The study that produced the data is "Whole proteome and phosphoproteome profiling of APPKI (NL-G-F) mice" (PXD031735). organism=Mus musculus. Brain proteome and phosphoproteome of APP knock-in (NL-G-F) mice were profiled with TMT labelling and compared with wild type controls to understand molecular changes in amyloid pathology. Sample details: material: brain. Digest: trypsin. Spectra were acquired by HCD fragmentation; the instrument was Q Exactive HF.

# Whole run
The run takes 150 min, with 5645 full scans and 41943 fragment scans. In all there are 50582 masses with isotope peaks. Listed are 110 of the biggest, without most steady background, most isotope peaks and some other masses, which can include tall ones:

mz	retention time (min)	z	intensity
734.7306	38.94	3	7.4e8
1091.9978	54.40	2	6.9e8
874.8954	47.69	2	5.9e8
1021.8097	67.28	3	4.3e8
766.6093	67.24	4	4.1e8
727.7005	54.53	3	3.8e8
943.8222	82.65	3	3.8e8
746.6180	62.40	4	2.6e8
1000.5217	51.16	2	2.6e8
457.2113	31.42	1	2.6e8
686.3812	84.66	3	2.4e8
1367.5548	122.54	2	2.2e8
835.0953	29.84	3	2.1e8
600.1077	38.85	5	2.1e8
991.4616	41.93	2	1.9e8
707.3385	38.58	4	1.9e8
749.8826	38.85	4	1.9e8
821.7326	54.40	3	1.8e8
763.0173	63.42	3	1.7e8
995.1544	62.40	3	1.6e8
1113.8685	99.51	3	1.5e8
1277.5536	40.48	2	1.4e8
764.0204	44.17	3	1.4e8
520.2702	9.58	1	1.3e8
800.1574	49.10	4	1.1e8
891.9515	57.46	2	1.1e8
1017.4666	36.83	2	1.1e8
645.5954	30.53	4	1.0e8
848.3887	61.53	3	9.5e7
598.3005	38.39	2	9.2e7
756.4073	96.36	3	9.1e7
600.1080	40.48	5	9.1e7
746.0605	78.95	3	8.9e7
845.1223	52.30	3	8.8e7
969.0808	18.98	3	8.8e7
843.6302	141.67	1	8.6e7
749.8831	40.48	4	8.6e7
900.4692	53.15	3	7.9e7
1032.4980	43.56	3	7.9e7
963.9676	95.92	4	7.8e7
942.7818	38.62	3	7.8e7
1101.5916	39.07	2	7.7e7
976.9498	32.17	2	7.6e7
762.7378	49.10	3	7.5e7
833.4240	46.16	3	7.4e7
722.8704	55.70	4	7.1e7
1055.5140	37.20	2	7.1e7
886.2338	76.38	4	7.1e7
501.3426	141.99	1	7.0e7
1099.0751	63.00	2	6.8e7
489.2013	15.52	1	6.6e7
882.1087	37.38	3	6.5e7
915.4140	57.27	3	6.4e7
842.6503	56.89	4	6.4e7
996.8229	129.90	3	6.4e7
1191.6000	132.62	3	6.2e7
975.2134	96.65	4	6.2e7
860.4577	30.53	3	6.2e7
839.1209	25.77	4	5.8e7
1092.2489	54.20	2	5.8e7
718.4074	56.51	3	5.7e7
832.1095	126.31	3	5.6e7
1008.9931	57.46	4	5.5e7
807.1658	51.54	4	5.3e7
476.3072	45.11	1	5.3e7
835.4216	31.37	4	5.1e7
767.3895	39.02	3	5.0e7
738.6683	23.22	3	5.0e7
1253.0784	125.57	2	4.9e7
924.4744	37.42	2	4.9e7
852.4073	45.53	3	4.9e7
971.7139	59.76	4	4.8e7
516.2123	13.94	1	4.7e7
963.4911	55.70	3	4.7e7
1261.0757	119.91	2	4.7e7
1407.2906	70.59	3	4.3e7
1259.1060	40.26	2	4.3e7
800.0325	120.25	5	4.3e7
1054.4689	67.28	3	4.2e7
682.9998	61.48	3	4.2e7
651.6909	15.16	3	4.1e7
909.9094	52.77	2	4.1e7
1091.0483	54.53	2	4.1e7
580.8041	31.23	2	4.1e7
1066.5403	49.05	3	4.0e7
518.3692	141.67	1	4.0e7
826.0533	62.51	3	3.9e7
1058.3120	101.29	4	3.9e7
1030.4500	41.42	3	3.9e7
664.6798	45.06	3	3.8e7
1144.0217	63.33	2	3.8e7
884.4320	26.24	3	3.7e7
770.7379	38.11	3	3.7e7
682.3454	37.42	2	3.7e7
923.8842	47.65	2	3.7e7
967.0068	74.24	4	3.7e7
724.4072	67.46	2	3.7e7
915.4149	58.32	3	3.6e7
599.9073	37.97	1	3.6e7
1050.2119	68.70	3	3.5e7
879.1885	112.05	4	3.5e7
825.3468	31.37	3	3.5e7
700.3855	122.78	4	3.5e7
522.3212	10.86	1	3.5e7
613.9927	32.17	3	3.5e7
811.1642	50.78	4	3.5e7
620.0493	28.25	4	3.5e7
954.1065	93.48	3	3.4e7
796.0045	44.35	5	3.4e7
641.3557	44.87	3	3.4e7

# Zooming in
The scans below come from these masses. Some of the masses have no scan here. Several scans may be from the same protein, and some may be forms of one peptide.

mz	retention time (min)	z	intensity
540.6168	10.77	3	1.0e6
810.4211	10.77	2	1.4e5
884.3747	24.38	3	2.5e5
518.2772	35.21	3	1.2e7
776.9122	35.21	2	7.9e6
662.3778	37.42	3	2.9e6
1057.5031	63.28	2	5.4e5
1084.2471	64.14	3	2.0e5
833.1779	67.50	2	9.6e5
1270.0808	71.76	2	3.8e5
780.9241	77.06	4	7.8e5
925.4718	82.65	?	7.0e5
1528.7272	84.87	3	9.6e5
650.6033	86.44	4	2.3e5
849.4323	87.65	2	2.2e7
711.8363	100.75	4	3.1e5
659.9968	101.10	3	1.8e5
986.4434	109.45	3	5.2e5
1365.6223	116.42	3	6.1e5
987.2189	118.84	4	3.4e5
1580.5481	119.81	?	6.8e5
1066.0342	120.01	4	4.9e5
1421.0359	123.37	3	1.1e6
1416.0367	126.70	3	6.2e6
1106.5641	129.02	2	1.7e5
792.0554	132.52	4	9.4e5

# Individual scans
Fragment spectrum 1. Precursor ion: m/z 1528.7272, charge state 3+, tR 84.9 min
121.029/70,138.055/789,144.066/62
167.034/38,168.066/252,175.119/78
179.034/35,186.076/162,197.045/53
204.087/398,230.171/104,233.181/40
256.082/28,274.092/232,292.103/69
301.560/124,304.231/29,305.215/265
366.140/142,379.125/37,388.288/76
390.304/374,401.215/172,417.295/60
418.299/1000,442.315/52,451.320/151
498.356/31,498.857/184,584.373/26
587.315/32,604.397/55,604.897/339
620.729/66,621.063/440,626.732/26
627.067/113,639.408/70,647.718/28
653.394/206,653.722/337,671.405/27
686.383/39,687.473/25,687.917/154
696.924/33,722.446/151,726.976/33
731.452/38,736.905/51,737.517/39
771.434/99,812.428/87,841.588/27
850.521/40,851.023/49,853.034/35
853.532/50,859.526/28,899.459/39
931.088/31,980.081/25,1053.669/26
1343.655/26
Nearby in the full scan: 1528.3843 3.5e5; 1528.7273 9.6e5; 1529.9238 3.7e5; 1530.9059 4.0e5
Explained peaks:
175.12,y1 +R
401.22,y3 +PE
587.32,y5 +SV
812.43,y7 +PQ
899.46,y8 +S
1343.66,y12
737.52,b1 +[+304.2071]-K[+304.2071]
305.22,tag ion
Putative IDs:
  [+304.2071]-K[+304.2071]QQGLDDAEQGSLS[+79.9663]DDAASVS[+79.9663]QIQSQTQSPQSVPER isolated at M+1: 10%
  [+304.2071]-K[+304.2071]QQGLDDAEQGS[+79.9663]LSDDAASVS[+79.9663]QIQSQTQSPQSVPER isolated at M+1: 10%
  [+304.2071]-K[+304.2071]QQGLDDAEQGSLS[+79.9663]DDAAS[+79.9663]VSQIQSQTQSPQSVPER isolated at M+1: 5%
  [+304.2071]-K[+304.2071]QQGLDDAEQGS[+79.9663]LSDDAAS[+79.9663]VSQIQSQTQSPQSVPER isolated at M+1: 5%
  something else: 70%
Positional isomers that this scan does not fully resolve.
Source protein: Gamma-adducin (Add3, Q9QYB5), if the peptide is right

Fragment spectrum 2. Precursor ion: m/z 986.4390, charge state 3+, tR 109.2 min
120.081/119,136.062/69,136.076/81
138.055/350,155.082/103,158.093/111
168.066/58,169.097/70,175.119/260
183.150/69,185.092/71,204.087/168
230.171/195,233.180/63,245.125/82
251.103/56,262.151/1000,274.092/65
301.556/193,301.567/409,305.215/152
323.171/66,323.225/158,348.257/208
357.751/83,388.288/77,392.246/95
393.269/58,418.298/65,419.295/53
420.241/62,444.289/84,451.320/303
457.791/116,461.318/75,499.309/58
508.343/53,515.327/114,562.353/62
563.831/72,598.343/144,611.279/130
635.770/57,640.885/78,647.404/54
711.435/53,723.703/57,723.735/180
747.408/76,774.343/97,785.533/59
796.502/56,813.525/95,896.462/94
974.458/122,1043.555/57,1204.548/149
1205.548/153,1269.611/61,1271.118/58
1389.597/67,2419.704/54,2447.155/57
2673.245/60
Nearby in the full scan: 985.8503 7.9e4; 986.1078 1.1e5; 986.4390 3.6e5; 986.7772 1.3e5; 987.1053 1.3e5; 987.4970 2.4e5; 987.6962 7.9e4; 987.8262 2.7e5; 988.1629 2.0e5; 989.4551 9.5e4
Explained peaks:
175.12,y1 +R
262.15,y2 +S
611.28,y5 +SFD
774.34,y6 +Y
974.46,y8 +SL
1204.55,y10 +TE
461.32,b1 +[+304.2071]-R
813.53,b5
457.79,b6++ +T
158.09,y1-NH3
245.13,y2-NH3
515.33,b2-NH3
796.50,b5-NH3
785.53,a5
120.08,imm. F
136.08,imm. Y
305.22,tag ion
1205.55,y10 13C
Putative IDs:
  [+304.2071]-RAPLATM[+15.9949]ES[+79.9663]LS[+79.9663]DTESLYSFDSR isolated at M+1: 80%
  something else: 20%
Source protein: Diacylglycerol lipase-alpha (Dagla, Q6WQJ1), if the peptide is right

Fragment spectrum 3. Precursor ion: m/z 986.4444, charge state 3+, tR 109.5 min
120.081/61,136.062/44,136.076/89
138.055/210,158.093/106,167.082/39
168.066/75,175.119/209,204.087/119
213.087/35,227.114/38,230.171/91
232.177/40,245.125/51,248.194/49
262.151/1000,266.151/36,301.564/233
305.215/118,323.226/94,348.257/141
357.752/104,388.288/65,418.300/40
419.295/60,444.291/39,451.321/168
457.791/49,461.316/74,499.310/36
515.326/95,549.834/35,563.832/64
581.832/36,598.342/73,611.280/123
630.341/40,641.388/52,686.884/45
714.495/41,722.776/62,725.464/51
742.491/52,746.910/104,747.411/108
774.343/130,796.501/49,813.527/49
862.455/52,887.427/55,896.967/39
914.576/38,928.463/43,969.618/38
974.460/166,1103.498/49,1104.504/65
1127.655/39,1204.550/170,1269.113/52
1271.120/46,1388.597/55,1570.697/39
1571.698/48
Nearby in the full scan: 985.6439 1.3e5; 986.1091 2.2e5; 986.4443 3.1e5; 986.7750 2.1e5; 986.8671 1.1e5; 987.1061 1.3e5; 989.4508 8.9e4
Explained peaks:
175.12,y1 +R
262.15,y2 +S
611.28,y5 +SFD
774.34,y6 +Y
887.43,y7 +L
974.46,y8 +S
1103.50,y9 +E
1204.55,y10 +T
461.32,b1 +[+304.2071]-R
742.49,b4 +APL
813.53,b5 +A
914.58,b6 +T
457.79,b6++
158.09,y1-NH3
245.13,y2-NH3
1388.60,y12-H3PO4
515.33,b2-NH3
725.46,b4-NH3
796.50,b5-NH3
630.34,b9-H3PO4++
686.88,b10-H3PO4++
714.50,a4
120.08,imm. F
136.08,imm. Y
305.22,tag ion
1104.50,y9 13C
Putative IDs:
  [+304.2071]-RAPLATM[+15.9949]ES[+79.9663]LS[+79.9663]DTESLYSFDSR isolated at M+1: 95%
Source protein: Diacylglycerol lipase-alpha (Dagla, Q6WQJ1)

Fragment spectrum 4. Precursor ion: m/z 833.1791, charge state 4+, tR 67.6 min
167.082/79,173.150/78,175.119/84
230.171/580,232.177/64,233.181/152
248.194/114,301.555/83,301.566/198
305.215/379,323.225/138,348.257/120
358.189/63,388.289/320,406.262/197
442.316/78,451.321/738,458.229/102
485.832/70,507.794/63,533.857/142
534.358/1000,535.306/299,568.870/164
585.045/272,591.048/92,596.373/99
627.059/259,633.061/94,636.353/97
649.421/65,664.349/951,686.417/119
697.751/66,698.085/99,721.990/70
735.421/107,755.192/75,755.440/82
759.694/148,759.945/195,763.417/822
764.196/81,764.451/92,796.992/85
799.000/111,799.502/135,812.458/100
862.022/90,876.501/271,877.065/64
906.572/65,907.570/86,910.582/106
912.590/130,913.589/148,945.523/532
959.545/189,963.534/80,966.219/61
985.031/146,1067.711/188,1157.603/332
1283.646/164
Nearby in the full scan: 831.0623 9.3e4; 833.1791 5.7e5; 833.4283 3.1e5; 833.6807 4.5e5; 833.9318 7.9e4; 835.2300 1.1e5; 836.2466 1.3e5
Explained peaks:
451.32,y1 +K[+304.2071]
442.32,y2++ +K[+304.2071]
485.83,y3++ +S
1067.71,y4 +P
534.36,y4++
406.26,b1 +[+304.2071]-T
535.31,b2 +E
664.35,b3 +E
763.42,b4 +V
876.50,b5 +L
568.87,y5-H3PO4++
877.07,y8-H3PO4++
945.52,b6-H3PO4
1157.60,b8-H3PO4
636.35,a3
735.42,a4
305.22,tag ion
Putative IDs:
  [+304.2071]-TEEVLS[+79.9663]PDGS[+79.9663]PSK[+304.2071]S[+79.9663]PSK[+304.2071]K[+304.2071]: 90%
Source protein: Gamma-adducin (Add3, Q9QYB5)

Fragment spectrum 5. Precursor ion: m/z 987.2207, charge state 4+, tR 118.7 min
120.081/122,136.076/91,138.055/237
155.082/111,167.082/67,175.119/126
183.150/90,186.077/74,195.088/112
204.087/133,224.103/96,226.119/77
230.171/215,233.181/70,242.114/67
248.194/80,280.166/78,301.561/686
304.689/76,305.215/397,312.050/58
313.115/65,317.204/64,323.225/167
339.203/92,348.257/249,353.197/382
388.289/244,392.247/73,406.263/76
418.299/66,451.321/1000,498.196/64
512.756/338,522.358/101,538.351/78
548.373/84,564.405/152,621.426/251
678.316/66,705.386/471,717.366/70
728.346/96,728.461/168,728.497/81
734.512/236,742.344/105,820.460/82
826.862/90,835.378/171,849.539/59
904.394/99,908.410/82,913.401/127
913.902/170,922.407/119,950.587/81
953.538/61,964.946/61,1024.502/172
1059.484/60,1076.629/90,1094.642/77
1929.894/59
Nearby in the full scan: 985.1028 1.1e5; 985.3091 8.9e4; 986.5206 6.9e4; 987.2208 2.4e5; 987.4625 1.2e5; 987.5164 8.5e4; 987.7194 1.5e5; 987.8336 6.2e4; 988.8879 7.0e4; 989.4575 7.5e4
Explained peaks:
451.32,y1 +K[+304.2071]
564.41,y2 +I
621.43,y3 +G
734.51,y4 +L
849.54,y5 +D
950.59,y6 +T
1094.64,y8 +GS
705.39,b3 +[+304.2071]-RED
353.20,b3++
1024.50,b6 +GFD
512.76,b6++
1076.63,y8-H2O
953.54,y16-H3PO4++
742.34,b10-H3PO4++
835.38,b12-H3PO4++
922.41,b14-H3PO4++
155.08,internal PG
195.09,internal HG
339.20,internal PIQ
120.08,imm. F
305.22,tag ion
Putative IDs:
  [+304.2071]-REDGFDFS[+79.9663]NEADSSIPGS[+79.9663]PIQHGSTDLGIK[+304.2071] isolated at M+1: 85%
  something else: 15%
Source protein: Isoform 2 of Hyccin 2 (Hycc2, Q8C729-2)

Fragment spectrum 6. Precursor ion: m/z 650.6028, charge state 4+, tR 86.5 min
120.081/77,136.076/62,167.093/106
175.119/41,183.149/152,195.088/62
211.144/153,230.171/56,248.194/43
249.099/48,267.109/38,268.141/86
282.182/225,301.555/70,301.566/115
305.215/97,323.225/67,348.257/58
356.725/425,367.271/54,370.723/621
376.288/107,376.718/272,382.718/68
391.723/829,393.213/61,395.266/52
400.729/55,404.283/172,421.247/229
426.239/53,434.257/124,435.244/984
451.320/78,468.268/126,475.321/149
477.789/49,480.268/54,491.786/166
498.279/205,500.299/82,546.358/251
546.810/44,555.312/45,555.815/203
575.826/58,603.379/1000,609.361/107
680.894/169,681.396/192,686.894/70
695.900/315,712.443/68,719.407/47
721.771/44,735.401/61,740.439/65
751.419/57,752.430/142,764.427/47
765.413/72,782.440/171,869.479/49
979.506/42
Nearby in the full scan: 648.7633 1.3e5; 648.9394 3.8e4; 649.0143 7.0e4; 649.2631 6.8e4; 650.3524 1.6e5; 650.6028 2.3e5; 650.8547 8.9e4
Explained peaks:
404.28,b1 +[+304.2071]-V
475.32,b2 +A
546.36,b3 +A
603.38,b4 +G
740.44,b5 +H
370.72,b5++
869.48,b6 +E
435.24,b6++
491.79,b7++ +L
555.82,b8++ +Q
426.24,b6-H2O++
546.81,b8-H2O++
376.29,a1
712.44,a5
282.18,internal PLA
395.27,internal PLAI
609.36,internal PLAIVD
305.22,tag ion
Putative IDs:
  [+304.2071]-VAAGHELQPLAIVDQRPS[+79.9663]SRA: 35%
  [+304.2071]-VAAGHELQPLAIVDQRPSS[+79.9663]RA: 30%
  something else: 35%
Positional isomers that this scan does not fully resolve.
Source protein: Gap junction alpha-1 protein (Gja1, P23242), if the peptide is right

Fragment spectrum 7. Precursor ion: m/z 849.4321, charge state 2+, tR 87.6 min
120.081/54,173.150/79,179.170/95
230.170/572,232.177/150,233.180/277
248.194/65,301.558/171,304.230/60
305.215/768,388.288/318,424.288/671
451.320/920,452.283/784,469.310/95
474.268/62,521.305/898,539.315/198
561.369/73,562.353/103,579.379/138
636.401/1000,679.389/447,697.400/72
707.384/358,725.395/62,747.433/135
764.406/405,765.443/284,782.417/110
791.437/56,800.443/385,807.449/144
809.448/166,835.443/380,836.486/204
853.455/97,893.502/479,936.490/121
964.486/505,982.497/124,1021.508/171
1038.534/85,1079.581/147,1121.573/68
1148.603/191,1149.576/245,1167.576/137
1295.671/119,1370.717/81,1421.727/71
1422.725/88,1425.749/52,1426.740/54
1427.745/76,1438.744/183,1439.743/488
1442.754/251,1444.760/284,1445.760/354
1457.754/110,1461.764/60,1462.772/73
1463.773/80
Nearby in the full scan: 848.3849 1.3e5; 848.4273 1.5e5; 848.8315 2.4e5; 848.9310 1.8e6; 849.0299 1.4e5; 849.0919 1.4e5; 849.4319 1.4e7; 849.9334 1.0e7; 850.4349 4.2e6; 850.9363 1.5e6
Explained peaks:
451.32,y1 +K[+304.2071]
579.38,y2 +Q
636.40,y3 +G
765.44,y4 +E
836.49,y5 +A
893.50,y6 +G
1079.58,y7 +W
452.28,b1 +[+304.2071]-F
561.37,y2-H2O
562.35,y2-NH3
747.43,y4-H2O
1148.60,y8-H3PO4
521.31,b2-H3PO4
707.38,b3-H3PO4
764.41,b4-H3PO4
835.44,b5-H3PO4
964.49,b6-H3PO4
1021.51,b7-H3PO4
1149.58,b8-H3PO4
424.29,a1
800.44,prec-H3PO4++
120.08,imm. F
305.22,tag ion
Putative IDs:
  [+304.2071]-FS[+79.9663]WGAEGQK[+304.2071]: 99%
Source protein: Isoform 4 of Myelin basic protein (Mbp, P04370-4) (or a close relative)

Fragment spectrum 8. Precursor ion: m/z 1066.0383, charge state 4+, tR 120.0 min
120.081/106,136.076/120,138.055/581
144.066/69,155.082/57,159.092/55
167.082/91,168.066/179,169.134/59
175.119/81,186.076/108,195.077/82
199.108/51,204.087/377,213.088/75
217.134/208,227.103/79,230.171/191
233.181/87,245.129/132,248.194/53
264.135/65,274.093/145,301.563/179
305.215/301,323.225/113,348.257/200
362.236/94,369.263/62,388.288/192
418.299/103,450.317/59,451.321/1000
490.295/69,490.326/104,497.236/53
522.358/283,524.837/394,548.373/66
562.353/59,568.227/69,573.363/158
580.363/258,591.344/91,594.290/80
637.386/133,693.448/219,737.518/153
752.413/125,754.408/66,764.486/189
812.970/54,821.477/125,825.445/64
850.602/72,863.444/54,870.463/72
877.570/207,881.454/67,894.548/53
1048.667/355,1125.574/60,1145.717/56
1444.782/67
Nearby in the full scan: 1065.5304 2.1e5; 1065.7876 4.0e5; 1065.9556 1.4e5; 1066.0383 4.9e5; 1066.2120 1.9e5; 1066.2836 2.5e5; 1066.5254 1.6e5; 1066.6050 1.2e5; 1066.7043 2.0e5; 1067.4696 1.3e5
Explained peaks:
451.32,y1 +K[+304.2071]
580.36,y2 +E
693.45,y3 +L
764.49,y4 +A
877.57,y5 +L
737.52,b1 +[+304.2071]-K[+304.2071]
369.26,b1++
850.60,b2 +L
490.33,b3++ +E
870.46,b10++
562.35,y2-H2O
1444.78,y10-CH4SO
1048.67,b4-H3PO4
524.84,b4-H3PO4++
1145.72,b5-H3PO4
573.36,b5-H3PO4++
754.41,b8-NH3++
821.48,b10-H3PO4++
497.24,internal PPSTN
594.29,internal PPPSTN
120.08,imm. F
305.22,tag ion
Putative IDs:
  [+304.2071]-K[+304.2071]LES[+79.9663]PPPSTNPFLEDETT[+79.9663]PEM[+15.9949]EELALEK[+304.2071] isolated at M+1: 70%
  [+304.2071]-K[+304.2071]LES[+79.9663]PPPSTNPFLEDET[+79.9663]TPEM[+15.9949]EELALEK[+304.2071] isolated at M+1: 20%
Positional isomers that this scan does not fully resolve.
Source protein: Vacuolar protein sorting-associated protein 53 homolog (Vps53, Q8CCB4)

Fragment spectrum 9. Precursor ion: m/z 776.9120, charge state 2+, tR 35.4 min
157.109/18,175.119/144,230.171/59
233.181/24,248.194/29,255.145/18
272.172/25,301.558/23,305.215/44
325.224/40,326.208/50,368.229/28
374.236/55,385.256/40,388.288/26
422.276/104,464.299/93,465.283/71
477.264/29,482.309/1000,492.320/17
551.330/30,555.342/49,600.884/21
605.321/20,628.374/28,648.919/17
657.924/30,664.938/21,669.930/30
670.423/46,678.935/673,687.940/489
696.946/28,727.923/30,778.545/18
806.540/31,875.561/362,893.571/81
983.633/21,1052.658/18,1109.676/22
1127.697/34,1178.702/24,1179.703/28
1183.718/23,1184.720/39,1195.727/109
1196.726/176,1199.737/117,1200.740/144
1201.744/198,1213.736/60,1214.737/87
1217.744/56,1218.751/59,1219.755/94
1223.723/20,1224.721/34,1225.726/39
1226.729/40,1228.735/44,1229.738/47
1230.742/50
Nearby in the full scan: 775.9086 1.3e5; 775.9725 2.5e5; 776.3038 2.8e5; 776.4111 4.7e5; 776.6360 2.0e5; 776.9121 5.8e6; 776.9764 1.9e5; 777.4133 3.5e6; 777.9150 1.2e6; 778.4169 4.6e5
Explained peaks:
175.12,y1 +R
385.26,y3 +PL
482.31,y4 +P
157.11,y1-H2O
368.23,y3-NH3
464.30,y4-H2O
465.28,y4-NH3
551.33,y5-H3PO4
983.63,y6-H3PO4
492.32,y6-H3PO4++
806.54,b2-H3PO4
727.92,prec-H3PO4++
305.22,tag ion
Putative IDs:
  [+304.2071]-S[+79.9663]K[+304.2071]S[+79.9663]PPLR: 99%
Source protein: Serine/threonine-protein kinase PRP4 homolog (Prp4k, Q61136)

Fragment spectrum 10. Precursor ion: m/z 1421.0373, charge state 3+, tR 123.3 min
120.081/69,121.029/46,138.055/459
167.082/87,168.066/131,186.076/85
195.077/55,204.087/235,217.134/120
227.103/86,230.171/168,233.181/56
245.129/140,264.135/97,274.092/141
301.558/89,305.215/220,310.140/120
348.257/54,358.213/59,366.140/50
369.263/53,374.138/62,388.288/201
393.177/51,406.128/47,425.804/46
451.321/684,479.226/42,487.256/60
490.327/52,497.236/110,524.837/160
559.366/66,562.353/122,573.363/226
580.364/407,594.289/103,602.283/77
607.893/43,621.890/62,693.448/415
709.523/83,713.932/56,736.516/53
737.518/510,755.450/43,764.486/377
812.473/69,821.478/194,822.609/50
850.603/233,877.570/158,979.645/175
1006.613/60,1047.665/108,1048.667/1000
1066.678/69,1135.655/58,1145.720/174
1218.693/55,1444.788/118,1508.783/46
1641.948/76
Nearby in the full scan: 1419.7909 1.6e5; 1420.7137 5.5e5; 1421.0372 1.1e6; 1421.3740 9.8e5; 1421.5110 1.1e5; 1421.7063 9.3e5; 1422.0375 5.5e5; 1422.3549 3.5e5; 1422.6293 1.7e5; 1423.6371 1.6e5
Explained peaks:
451.32,y1 +K[+304.2071]
580.36,y2 +E
693.45,y3 +L
764.49,y4 +A
877.57,y5 +L
1006.61,y6 +E
1135.66,y7 +E
1508.78,y10 +PEM[+15.9949]
737.52,b1 +[+304.2071]-K[+304.2071]
369.26,b1++
850.60,b2 +L
425.80,b2++
979.65,b3 +E
490.33,b3++
562.35,y2-H2O
1218.69,y8-CH4SO
1444.79,y10-CH4SO
1048.67,b4-H3PO4
524.84,b4-H3PO4++
1145.72,b5-H3PO4
573.36,b5-H3PO4++
621.89,b6-H3PO4++
713.93,b8-H3PO4++
1641.95,b10-H3PO4
821.48,b10-H3PO4++
709.52,a1
822.61,a2
217.13,internal PF-CO
227.10,internal PE
245.13,internal PF
358.21,internal PFL
374.14,internal PEM[+15.9949]
406.13,internal EM[+15.9949]E
487.26,internal PFLE
497.24,internal PPSTN
594.29,internal PPPSTN
602.28,internal PFLED
120.08,imm. F
305.22,tag ion
Putative IDs:
  [+304.2071]-K[+304.2071]LES[+79.9663]PPPSTNPFLEDETT[+79.9663]PEM[+15.9949]EELALEK[+304.2071] isolated at M+1: 75%
  [+304.2071]-K[+304.2071]LES[+79.9663]PPPSTNPFLEDET[+79.9663]TPEM[+15.9949]EELALEK[+304.2071] isolated at M+1: 25%
Positional isomers that this scan does not fully resolve.
Source protein: Vacuolar protein sorting-associated protein 53 homolog (Vps53, Q8CCB4)

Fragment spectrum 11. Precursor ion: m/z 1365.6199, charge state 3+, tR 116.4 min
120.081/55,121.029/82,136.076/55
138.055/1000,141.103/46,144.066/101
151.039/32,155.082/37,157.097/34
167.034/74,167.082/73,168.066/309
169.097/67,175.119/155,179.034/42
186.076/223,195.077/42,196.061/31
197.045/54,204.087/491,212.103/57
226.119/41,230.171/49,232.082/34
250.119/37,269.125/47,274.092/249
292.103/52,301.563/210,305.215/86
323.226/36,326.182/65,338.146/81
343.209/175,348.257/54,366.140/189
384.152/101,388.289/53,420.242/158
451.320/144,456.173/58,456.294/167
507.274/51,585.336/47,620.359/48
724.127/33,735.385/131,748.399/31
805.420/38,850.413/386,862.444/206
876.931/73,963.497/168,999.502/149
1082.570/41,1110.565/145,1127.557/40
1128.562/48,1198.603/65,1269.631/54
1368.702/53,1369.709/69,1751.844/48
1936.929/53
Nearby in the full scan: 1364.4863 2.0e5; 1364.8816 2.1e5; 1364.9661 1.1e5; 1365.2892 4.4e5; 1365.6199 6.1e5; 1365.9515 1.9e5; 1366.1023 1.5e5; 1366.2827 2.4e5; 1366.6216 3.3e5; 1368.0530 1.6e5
Explained peaks:
175.12,y1 +R
343.21,y3 +PA
456.29,y4 +I
585.34,y5 +E
748.40,y6 +Y
805.42,y7 +G
862.44,y8 +G
999.50,y9 +H
1127.56,y10 +Q
1198.60,y11 +A
1269.63,y12 +A
1368.70,y13 +V
1751.84,y18
420.24,b1 +[+304.2071]-D
507.27,b2 +S
620.36,b3 +L
735.39,b4 +D
850.41,b5 +D
963.50,b6 +L
1110.57,b7 +F
326.18,y3-NH3
1082.57,a7
212.10,internal PGG
269.13,internal PGGG
384.15,internal PGGGD
456.17,internal PNED
120.08,imm. F
136.08,imm. Y
305.22,tag ion
1128.56,y10 13C
1369.71,y13 13C
Putative IDs:
  [+304.2071]-DSLDDLFPNEDEQSPAPS[+79.9663]PGGGDVAAQHGGYEIPAR isolated at M+2: 55%
  [+304.2071]-DSLDDLFPNEDEQS[+79.9663]PAPSPGGGDVAAQHGGYEIPAR isolated at M+2: 35%
  [+304.2071]-DSLDDLFPN[+0.9840]EDEQS[+79.9663]PAPSPGGGDVAAQHGGYEIPAR isolated at M+1: 5%
Source protein: Kinesin light chain (Klc2, Q91YS4)

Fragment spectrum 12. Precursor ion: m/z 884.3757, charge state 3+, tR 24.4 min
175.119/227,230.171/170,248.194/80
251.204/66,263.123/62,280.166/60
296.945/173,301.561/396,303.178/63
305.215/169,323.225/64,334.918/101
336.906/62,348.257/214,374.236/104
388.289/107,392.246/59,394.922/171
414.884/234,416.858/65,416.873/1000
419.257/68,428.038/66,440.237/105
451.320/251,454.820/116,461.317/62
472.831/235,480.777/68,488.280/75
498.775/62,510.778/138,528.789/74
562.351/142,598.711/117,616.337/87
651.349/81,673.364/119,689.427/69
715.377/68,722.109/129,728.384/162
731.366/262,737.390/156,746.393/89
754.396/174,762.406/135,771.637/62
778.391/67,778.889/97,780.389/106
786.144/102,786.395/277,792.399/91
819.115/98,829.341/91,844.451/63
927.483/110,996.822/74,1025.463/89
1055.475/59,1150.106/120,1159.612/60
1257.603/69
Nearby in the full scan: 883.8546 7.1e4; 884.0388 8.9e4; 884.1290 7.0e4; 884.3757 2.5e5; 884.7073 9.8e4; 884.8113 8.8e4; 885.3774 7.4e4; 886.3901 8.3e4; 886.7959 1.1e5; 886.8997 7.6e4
Explained peaks:
175.12,y1 +R
303.18,y2 +Q
440.24,y3 +H
754.40,y6 +SNI
419.26,b1 +[+304.2071]-N
829.34,b4 +S[+79.9663]QD
488.28,b2-H3PO4
616.34,b3-H3PO4
731.37,b4-H3PO4
844.45,b5-H3PO4
1025.46,b6-H3PO4
305.22,tag ion
Putative IDs:
  [+304.2071]-NS[+79.9663]QDIT[+79.9663]PVDNSM[+15.9949]DSNIHQR: 95%
Source protein: Neogenin (Neo1, P97798)

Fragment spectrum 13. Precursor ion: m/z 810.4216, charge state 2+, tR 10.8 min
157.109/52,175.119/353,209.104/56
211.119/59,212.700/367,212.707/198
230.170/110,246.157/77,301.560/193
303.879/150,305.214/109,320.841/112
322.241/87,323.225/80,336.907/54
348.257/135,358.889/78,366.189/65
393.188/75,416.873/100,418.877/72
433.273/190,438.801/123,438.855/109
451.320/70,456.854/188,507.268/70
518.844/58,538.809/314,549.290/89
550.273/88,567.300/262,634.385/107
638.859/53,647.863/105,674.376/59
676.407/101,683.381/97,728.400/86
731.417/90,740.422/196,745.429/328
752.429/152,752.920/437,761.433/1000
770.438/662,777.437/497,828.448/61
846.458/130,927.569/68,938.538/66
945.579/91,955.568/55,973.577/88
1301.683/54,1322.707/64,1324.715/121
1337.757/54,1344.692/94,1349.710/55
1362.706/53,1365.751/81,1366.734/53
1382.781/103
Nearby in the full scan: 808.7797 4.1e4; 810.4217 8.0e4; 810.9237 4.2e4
Explained peaks:
175.12,y1 +R
246.16,y2 +A
567.30,y5 +PSH
777.44,y7 +PL
433.27,b1 +[+304.2071]-Q
676.41,b3 +SR
157.11,y1-H2O
366.19,y3-NH3
549.29,y5-H2O
550.27,y5-NH3
846.46,y8-H3PO4
745.43,b4-H3PO4
955.57,b6-H3PO4
638.86,b9-H3PO4++
674.38,b10-H3PO4++
761.43,prec-H3PO4++
393.19,internal PSHA
305.21,tag ion
Putative IDs:
  [+304.2071]-QSRS[+79.9663]PLPSHAR: 99%
Source protein: Isoform 4 of Myelin basic protein (Mbp, P04370-4)

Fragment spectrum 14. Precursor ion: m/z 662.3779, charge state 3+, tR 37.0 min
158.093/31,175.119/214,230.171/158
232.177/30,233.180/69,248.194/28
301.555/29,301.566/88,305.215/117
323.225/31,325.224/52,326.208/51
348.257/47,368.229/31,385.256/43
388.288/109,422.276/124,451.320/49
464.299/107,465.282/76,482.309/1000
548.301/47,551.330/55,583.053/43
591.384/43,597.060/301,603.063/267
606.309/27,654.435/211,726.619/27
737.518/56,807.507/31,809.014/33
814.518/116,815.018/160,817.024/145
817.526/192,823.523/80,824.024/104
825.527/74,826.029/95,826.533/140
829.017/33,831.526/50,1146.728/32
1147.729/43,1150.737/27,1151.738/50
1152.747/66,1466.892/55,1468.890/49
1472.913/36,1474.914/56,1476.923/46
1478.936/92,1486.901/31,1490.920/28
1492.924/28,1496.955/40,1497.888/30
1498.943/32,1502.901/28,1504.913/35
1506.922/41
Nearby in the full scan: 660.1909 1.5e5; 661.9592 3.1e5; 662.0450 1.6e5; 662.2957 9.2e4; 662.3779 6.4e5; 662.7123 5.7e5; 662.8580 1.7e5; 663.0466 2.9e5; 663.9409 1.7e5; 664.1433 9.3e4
Relative to scan 9, this peptide measures about 432.30 Da heavier. Recurring here: that scan's y1, y3 and y4.
Explained peaks:
175.12,y1 +R
385.26,y3 +PL
482.31,y4 +P
737.52,b1 +[+304.2071]-K[+304.2071]
158.09,y1-NH3
368.23,y3-NH3
464.30,y4-H2O
465.28,y4-NH3
551.33,y5-H3PO4
1502.90,b5-H3PO4
305.22,tag ion
Putative IDs:
  [+304.2071]-K[+304.2071]S[+79.9663]K[+304.2071]S[+79.9663]PPLR: 99%
Source protein: Serine/threonine-protein kinase PRP4 homolog (Prp4k, Q61136)

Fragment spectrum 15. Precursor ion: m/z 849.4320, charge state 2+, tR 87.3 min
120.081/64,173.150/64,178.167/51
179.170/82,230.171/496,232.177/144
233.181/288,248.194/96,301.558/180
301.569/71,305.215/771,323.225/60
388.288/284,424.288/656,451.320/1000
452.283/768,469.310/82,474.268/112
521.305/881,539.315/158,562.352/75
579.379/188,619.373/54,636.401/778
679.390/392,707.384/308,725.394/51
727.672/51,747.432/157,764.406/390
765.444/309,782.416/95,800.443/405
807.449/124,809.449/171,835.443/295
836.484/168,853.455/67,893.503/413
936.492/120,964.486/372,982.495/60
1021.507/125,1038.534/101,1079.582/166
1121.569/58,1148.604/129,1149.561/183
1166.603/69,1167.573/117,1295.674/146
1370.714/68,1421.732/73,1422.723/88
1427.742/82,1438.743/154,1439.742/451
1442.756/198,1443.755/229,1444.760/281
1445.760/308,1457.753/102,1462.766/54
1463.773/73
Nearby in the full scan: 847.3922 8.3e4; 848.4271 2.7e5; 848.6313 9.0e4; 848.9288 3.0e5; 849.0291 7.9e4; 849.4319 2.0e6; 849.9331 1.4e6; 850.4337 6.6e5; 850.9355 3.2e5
Explained peaks: no ion series assigned
Putative IDs: none found

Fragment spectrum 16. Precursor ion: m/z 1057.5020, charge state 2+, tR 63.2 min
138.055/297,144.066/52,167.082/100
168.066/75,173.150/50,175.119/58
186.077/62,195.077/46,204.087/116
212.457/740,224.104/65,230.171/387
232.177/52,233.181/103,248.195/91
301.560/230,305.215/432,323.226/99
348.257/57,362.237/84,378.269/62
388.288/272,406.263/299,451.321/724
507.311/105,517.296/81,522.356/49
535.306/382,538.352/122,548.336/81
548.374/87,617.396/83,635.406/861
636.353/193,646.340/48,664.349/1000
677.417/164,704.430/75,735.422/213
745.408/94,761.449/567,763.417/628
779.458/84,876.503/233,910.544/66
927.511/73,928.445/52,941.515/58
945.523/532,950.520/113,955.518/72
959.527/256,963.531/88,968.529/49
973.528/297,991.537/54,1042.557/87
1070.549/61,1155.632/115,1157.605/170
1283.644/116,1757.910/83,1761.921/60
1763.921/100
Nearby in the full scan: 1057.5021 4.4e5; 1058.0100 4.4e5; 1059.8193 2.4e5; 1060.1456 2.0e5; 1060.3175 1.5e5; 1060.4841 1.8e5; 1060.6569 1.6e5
Compared with scan 4, this peptide measures about 1215.70 Da lighter. The peaks in common include scan 4's b1, b2, b3, b4, b5 and y1.
Explained peaks:
451.32,y1 +K[+304.2071]
538.35,y2 +S
635.41,y3 +P
406.26,b1 +[+304.2071]-T
535.31,b2 +E
664.35,b3 +E
763.42,b4 +V
876.50,b5 +L
617.40,y3-H2O
704.43,y4-H3PO4
761.45,y5-H3PO4
973.53,y7-H3PO4
517.30,b2-H2O
646.34,b3-H2O
745.41,b4-H2O
945.52,b6-H3PO4
1157.61,b8-H3PO4
378.27,a1
507.31,a2
636.35,a3
735.42,a4
305.22,tag ion
Putative IDs:
  [+304.2071]-TEEVLS[+79.9663]PDGS[+79.9663]PSK[+304.2071]: 99%
Source protein: Gamma-adducin (Add3, Q9QYB5)

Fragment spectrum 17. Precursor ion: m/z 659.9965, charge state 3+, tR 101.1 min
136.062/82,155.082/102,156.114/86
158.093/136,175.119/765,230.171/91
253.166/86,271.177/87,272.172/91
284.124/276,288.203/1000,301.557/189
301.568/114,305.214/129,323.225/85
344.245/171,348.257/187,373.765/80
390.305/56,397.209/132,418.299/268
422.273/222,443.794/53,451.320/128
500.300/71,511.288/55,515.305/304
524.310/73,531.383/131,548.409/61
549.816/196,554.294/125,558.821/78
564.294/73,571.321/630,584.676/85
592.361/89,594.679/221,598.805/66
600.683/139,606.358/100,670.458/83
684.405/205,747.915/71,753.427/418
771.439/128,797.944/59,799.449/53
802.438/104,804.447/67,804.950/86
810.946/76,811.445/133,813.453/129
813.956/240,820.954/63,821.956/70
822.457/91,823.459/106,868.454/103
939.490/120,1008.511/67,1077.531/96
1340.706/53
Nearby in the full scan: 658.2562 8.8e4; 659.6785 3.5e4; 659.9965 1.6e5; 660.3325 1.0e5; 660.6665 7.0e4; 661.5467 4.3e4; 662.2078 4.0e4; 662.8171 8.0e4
Explained peaks:
175.12,y1 +R
288.20,y2 +L
571.32,y5 +PGE
684.41,y6 +L
418.30,b1 +[+304.2071]-L
531.38,b2 +L
344.25,b3++ +R
564.29,b7++
158.09,y1-NH3
271.18,y2-NH3
554.29,y5-NH3
753.43,y7-H3PO4
868.45,y8-H3PO4
939.49,y9-H3PO4
670.46,b3-NH3
422.27,b5-H3PO4++
515.31,b7-H3PO4++
598.81,b8-H3PO4++
390.31,a1
155.08,internal PG
284.12,internal PGE
397.21,internal LPGE
305.21,tag ion
Putative IDs:
  [+304.2071]-LLRSS[+79.9663]ADS[+79.9663]LPGELR: 70%
  [+304.2071]-LLRS[+79.9663]SADS[+79.9663]LPGELR: 30%
Positional isomers that this scan does not fully resolve.
Source protein: Nuclear receptor coactivator 5 (Ncoa5, B7ZC24)

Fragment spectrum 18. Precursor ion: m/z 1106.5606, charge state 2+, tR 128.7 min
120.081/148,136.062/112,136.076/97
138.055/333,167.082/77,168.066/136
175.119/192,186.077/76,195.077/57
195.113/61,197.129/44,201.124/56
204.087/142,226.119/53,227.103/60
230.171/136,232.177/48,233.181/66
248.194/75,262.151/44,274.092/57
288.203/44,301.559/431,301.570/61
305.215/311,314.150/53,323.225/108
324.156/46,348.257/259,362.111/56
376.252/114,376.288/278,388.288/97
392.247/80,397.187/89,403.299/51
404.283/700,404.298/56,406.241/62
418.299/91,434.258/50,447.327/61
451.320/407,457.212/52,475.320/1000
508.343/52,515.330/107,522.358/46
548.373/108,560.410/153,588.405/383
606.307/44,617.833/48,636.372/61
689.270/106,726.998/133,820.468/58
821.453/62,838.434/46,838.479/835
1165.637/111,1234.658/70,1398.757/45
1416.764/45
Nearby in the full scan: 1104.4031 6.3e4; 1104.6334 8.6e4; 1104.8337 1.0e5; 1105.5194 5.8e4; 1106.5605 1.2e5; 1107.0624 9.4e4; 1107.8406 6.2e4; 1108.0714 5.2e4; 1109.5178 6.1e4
Explained peaks:
175.12,y1 +R
288.20,y2 +L
515.33,y4 +LN
838.48,y7 +PPE
404.28,b1 +[+304.2071]-V
475.32,b2 +A
588.41,b3 +I
820.47,y7-H2O
821.45,y7-NH3
1165.64,y10-H3PO4
376.29,a1
447.33,a2
560.41,a3
195.11,internal PP
227.10,internal PE
324.16,internal PPE
362.11,internal PPS[+79.9663]
120.08,imm. F
305.22,tag ion
Putative IDs:
  [+304.2071]-VAIPPS[+79.9663]PFT[+79.9663]PPELNLR: 99%
Source protein: Family with sequence similarity 217, member B (Fam217b, A2AJW5)

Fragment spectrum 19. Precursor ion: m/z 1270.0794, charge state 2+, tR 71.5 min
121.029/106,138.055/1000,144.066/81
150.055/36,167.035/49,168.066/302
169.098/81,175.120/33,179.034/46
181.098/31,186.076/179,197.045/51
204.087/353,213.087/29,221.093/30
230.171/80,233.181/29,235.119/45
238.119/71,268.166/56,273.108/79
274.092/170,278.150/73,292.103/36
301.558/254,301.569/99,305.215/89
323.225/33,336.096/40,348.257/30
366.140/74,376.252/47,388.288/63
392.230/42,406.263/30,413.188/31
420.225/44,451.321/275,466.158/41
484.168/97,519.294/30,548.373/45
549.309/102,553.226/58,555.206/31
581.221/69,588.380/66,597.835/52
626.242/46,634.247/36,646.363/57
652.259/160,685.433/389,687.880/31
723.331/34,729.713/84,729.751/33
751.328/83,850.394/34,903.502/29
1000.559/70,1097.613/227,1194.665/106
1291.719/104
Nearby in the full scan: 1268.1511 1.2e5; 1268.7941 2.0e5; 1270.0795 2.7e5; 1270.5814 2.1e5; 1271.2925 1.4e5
Explained peaks:
451.32,y1 +K[+304.2071]
588.38,y2 +H
685.43,y3 +P
903.50,y5 +SM
1000.56,y6 +P
1097.61,y7 +P
1194.67,y8 +P
1291.72,y9 +P
687.88,y10-H3PO4++
268.17,internal PAV
413.19,internal PPSM
305.22,tag ion
Putative IDs:
  [+42.0106]-S[+79.9663]SDTSPAVVTT[+79.9663]PPPPSMPHK[+304.2071]: 45%
  [+42.0106]-SSDTS[+79.9663]PAVVTT[+79.9663]PPPPSMPHK[+304.2071]: 10%
  [+42.0106]-SS[+79.9663]DTSPAVVTT[+79.9663]PPPPSMPHK[+304.2071]: 10%
  [+42.0106]-SSDTSPAVVT[+79.9663]T[+79.9663]PPPPSMPHK[+304.2071]: 5%
  something else: 30%
Positional isomers that this scan does not fully resolve.
Source protein: Gamma-adducin (Add3, Q9QYB5), if the peptide is right

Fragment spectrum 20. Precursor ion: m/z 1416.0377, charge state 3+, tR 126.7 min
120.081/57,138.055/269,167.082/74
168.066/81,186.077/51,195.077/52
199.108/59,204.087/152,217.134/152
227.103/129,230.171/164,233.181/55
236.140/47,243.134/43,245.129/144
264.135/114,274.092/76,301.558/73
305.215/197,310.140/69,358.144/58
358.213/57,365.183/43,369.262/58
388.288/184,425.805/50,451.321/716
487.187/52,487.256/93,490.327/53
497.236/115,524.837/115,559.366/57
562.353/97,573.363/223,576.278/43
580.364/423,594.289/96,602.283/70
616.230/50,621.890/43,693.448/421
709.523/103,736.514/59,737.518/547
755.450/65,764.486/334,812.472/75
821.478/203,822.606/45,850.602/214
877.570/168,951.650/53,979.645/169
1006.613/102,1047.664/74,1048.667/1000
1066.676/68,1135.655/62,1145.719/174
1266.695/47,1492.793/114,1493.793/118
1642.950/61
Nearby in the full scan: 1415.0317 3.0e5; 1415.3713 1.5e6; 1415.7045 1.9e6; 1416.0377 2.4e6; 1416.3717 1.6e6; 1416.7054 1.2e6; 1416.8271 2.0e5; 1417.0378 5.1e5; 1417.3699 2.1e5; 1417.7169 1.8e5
Explained peaks:
451.32,y1 +K[+304.2071]
580.36,y2 +E
693.45,y3 +L
764.49,y4 +A
877.57,y5 +L
1006.61,y6 +E
1135.66,y7 +E
1266.70,y8 +M
1492.79,y10 +PE
737.52,b1 +[+304.2071]-K[+304.2071]
369.26,b1++
850.60,b2 +L
425.81,b2++
979.65,b3 +E
490.33,b3++
562.35,y2-H2O
1048.67,b4-H3PO4
524.84,b4-H3PO4++
1145.72,b5-H3PO4
573.36,b5-H3PO4++
621.89,b6-H3PO4++
821.48,b10-H3PO4++
709.52,a1
822.61,a2
951.65,a3
199.11,internal PE-CO
217.13,internal PF-CO
227.10,internal PE
243.13,internal LE
245.13,internal PF
358.14,internal PEM
358.21,internal PFL
487.19,internal PEME
487.26,internal PFLE
497.24,internal PPSTN
594.29,internal PPPSTN
602.28,internal PFLED
616.23,internal PEMEE
120.08,imm. F
305.22,tag ion
1493.79,y10 13C
Putative IDs:
  [+304.2071]-K[+304.2071]LES[+79.9663]PPPSTNPFLEDETT[+79.9663]PEMEELALEK[+304.2071] isolated at M+2: 70%
  [+304.2071]-K[+304.2071]LES[+79.9663]PPPSTNPFLEDET[+79.9663]TPEMEELALEK[+304.2071] isolated at M+2: 25%
Positional isomers that this scan does not fully resolve.
Source protein: Vacuolar protein sorting-associated protein 53 homolog (Vps53, Q8CCB4)

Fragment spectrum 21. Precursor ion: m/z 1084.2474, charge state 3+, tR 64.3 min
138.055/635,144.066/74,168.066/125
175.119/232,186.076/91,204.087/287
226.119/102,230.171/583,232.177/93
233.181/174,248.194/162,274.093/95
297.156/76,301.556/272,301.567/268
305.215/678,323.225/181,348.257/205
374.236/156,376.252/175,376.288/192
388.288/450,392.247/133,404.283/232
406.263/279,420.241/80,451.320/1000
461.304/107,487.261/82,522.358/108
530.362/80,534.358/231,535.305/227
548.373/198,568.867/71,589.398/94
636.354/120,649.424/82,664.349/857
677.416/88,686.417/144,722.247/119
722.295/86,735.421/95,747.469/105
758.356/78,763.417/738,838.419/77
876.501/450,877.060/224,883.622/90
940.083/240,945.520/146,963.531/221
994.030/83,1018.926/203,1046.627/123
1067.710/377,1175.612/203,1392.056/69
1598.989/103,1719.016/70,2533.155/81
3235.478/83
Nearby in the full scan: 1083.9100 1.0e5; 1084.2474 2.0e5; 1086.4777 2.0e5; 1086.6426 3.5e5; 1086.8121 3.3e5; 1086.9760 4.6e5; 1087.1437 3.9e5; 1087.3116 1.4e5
Explained peaks:
451.32,y1 +K[+304.2071]
883.62,y2 +K[+304.2071]
1067.71,y4 +PS
534.36,y4++
406.26,b1 +[+304.2071]-T
535.31,b2 +E
664.35,b3 +E
763.42,b4 +V
876.50,b5 +L
963.53,b6 +S
1175.61,b8 +PD
568.87,y5-H3PO4++
877.06,y8-H3PO4++
945.52,b6-H2O
636.35,a3
735.42,a4
305.22,tag ion
Putative IDs:
  [+304.2071]-TEEVLSPDGS[+79.9663]PSK[+304.2071]S[+79.9663]PSK[+304.2071]K[+304.2071] isolated at M+1: 95%
Source protein: Gamma-adducin (Add3, Q9QYB5)

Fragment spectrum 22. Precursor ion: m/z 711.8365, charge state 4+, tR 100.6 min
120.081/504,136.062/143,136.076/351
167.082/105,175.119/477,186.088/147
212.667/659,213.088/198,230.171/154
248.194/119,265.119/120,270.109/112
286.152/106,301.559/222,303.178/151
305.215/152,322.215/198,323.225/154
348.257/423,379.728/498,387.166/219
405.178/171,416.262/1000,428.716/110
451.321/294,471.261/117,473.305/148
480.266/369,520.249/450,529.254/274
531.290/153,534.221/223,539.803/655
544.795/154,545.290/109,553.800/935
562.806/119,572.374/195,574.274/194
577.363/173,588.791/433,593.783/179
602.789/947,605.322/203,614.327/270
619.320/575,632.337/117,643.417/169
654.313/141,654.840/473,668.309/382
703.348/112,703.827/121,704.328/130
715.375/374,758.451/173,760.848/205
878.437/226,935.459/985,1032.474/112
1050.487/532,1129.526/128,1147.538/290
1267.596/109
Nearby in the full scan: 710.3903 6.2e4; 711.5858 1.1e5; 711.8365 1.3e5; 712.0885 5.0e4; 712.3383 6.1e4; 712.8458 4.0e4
Explained peaks: no ion series assigned
Putative IDs: no confident match

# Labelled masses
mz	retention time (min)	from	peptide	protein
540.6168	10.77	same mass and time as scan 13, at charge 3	[+304.2071]-QSRS[+79.9663]PLPSHAR	Mbp
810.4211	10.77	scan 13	[+304.2071]-QSRS[+79.9663]PLPSHAR	Mbp
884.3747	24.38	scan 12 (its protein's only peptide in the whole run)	[+304.2071]-NS[+79.9663]QDIT[+79.9663]PVDNSM[+15.9949]DSNIHQR	Neo1 (rests on one peptide)
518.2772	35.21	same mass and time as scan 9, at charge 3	[+304.2071]-S[+79.9663]K[+304.2071]S[+79.9663]PPLR	Prp4k
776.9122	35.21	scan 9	[+304.2071]-S[+79.9663]K[+304.2071]S[+79.9663]PPLR	Prp4k
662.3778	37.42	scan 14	[+304.2071]-K[+304.2071]S[+79.9663]K[+304.2071]S[+79.9663]PPLR	Prp4k
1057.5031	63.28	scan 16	[+304.2071]-TEEVLS[+79.9663]PDGS[+79.9663]PSK[+304.2071]	Add3
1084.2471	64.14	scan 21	[+304.2071]-TEEVLSPDGS[+79.9663]PSK[+304.2071]S[+79.9663]PSK[+304.2071]K[+304.2071] isolated at M+1	Add3
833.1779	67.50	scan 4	[+304.2071]-TEEVLS[+79.9663]PDGS[+79.9663]PSK[+304.2071]S[+79.9663]PSK[+304.2071]K[+304.2071]	Add3
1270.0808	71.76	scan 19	[+42.0106]-S[+79.9663]SDTSPAVVTT[+79.9663]PPPPSMPHK[+304.2071] (only a guess)	Add3, if the peptide is right
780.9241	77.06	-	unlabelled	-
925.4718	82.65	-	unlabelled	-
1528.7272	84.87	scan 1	[+304.2071]-K[+304.2071]QQGLDDAEQGSLS[+79.9663]DDAASVS[+79.9663]QIQSQTQSPQSVPER isolated at M+1 (only a guess)	Add3, if the peptide is right
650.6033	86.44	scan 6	[+304.2071]-VAAGHELQPLAIVDQRPS[+79.9663]SRA (only a guess)	Gja1, if the peptide is right
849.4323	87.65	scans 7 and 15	[+304.2071]-FS[+79.9663]WGAEGQK[+304.2071]	Mbp (or a close relative)
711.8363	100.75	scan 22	unlabelled	-
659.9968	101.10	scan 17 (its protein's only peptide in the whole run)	[+304.2071]-LLRSS[+79.9663]ADS[+79.9663]LPGELR (site uncertain)	Ncoa5 (rests on one peptide)
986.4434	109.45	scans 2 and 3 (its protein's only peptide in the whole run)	[+304.2071]-RAPLATM[+15.9949]ES[+79.9663]LS[+79.9663]DTESLYSFDSR isolated at M+1	Dagla (rests on one peptide)
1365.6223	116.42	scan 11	[+304.2071]-DSLDDLFPNEDEQSPAPS[+79.9663]PGGGDVAAQHGGYEIPAR isolated at M+2 (modification uncertain)	Klc2
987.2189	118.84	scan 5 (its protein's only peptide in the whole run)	[+304.2071]-REDGFDFS[+79.9663]NEADSSIPGS[+79.9663]PIQHGSTDLGIK[+304.2071] isolated at M+1	Hycc2 (rests on one peptide)
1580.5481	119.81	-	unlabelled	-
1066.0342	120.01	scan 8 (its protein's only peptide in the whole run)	[+304.2071]-K[+304.2071]LES[+79.9663]PPPSTNPFLEDETT[+79.9663]PEM[+15.9949]EELALEK[+304.2071] isolated at M+1 (site uncertain)	Vps53 (rests on one peptide)
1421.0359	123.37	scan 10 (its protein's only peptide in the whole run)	[+304.2071]-K[+304.2071]LES[+79.9663]PPPSTNPFLEDETT[+79.9663]PEM[+15.9949]EELALEK[+304.2071] isolated at M+1 (site uncertain)	Vps53 (rests on one peptide)
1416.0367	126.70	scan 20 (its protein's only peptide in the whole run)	[+304.2071]-K[+304.2071]LES[+79.9663]PPPSTNPFLEDETT[+79.9663]PEMEELALEK[+304.2071] isolated at M+2 (site uncertain)	Vps53 (rests on one peptide)
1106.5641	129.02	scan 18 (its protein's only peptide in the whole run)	[+304.2071]-VAIPPS[+79.9663]PFT[+79.9663]PPELNLR	Fam217b (rests on one peptide)
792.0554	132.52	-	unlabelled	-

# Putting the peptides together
- Scans 4, 16 and 21: 2 peptides of Gamma-adducin (Add3, Q9QYB5). These scans cover residues 668-685 of its 706 residues. Scans 1 and 19 may belong here too.
- Scans 7 and 13: 2 peptides of Isoform 4 of Myelin basic protein (Mbp, P04370-4). These scans cover residues 63-73 and 138-146 of its 195 residues. 1 of the peptides could also come from a close relative.
- Scans 9 and 14: 2 peptides of Serine/threonine-protein kinase PRP4 homolog (Prp4k, Q61136). These scans cover residues 239-246 of its 1007 residues.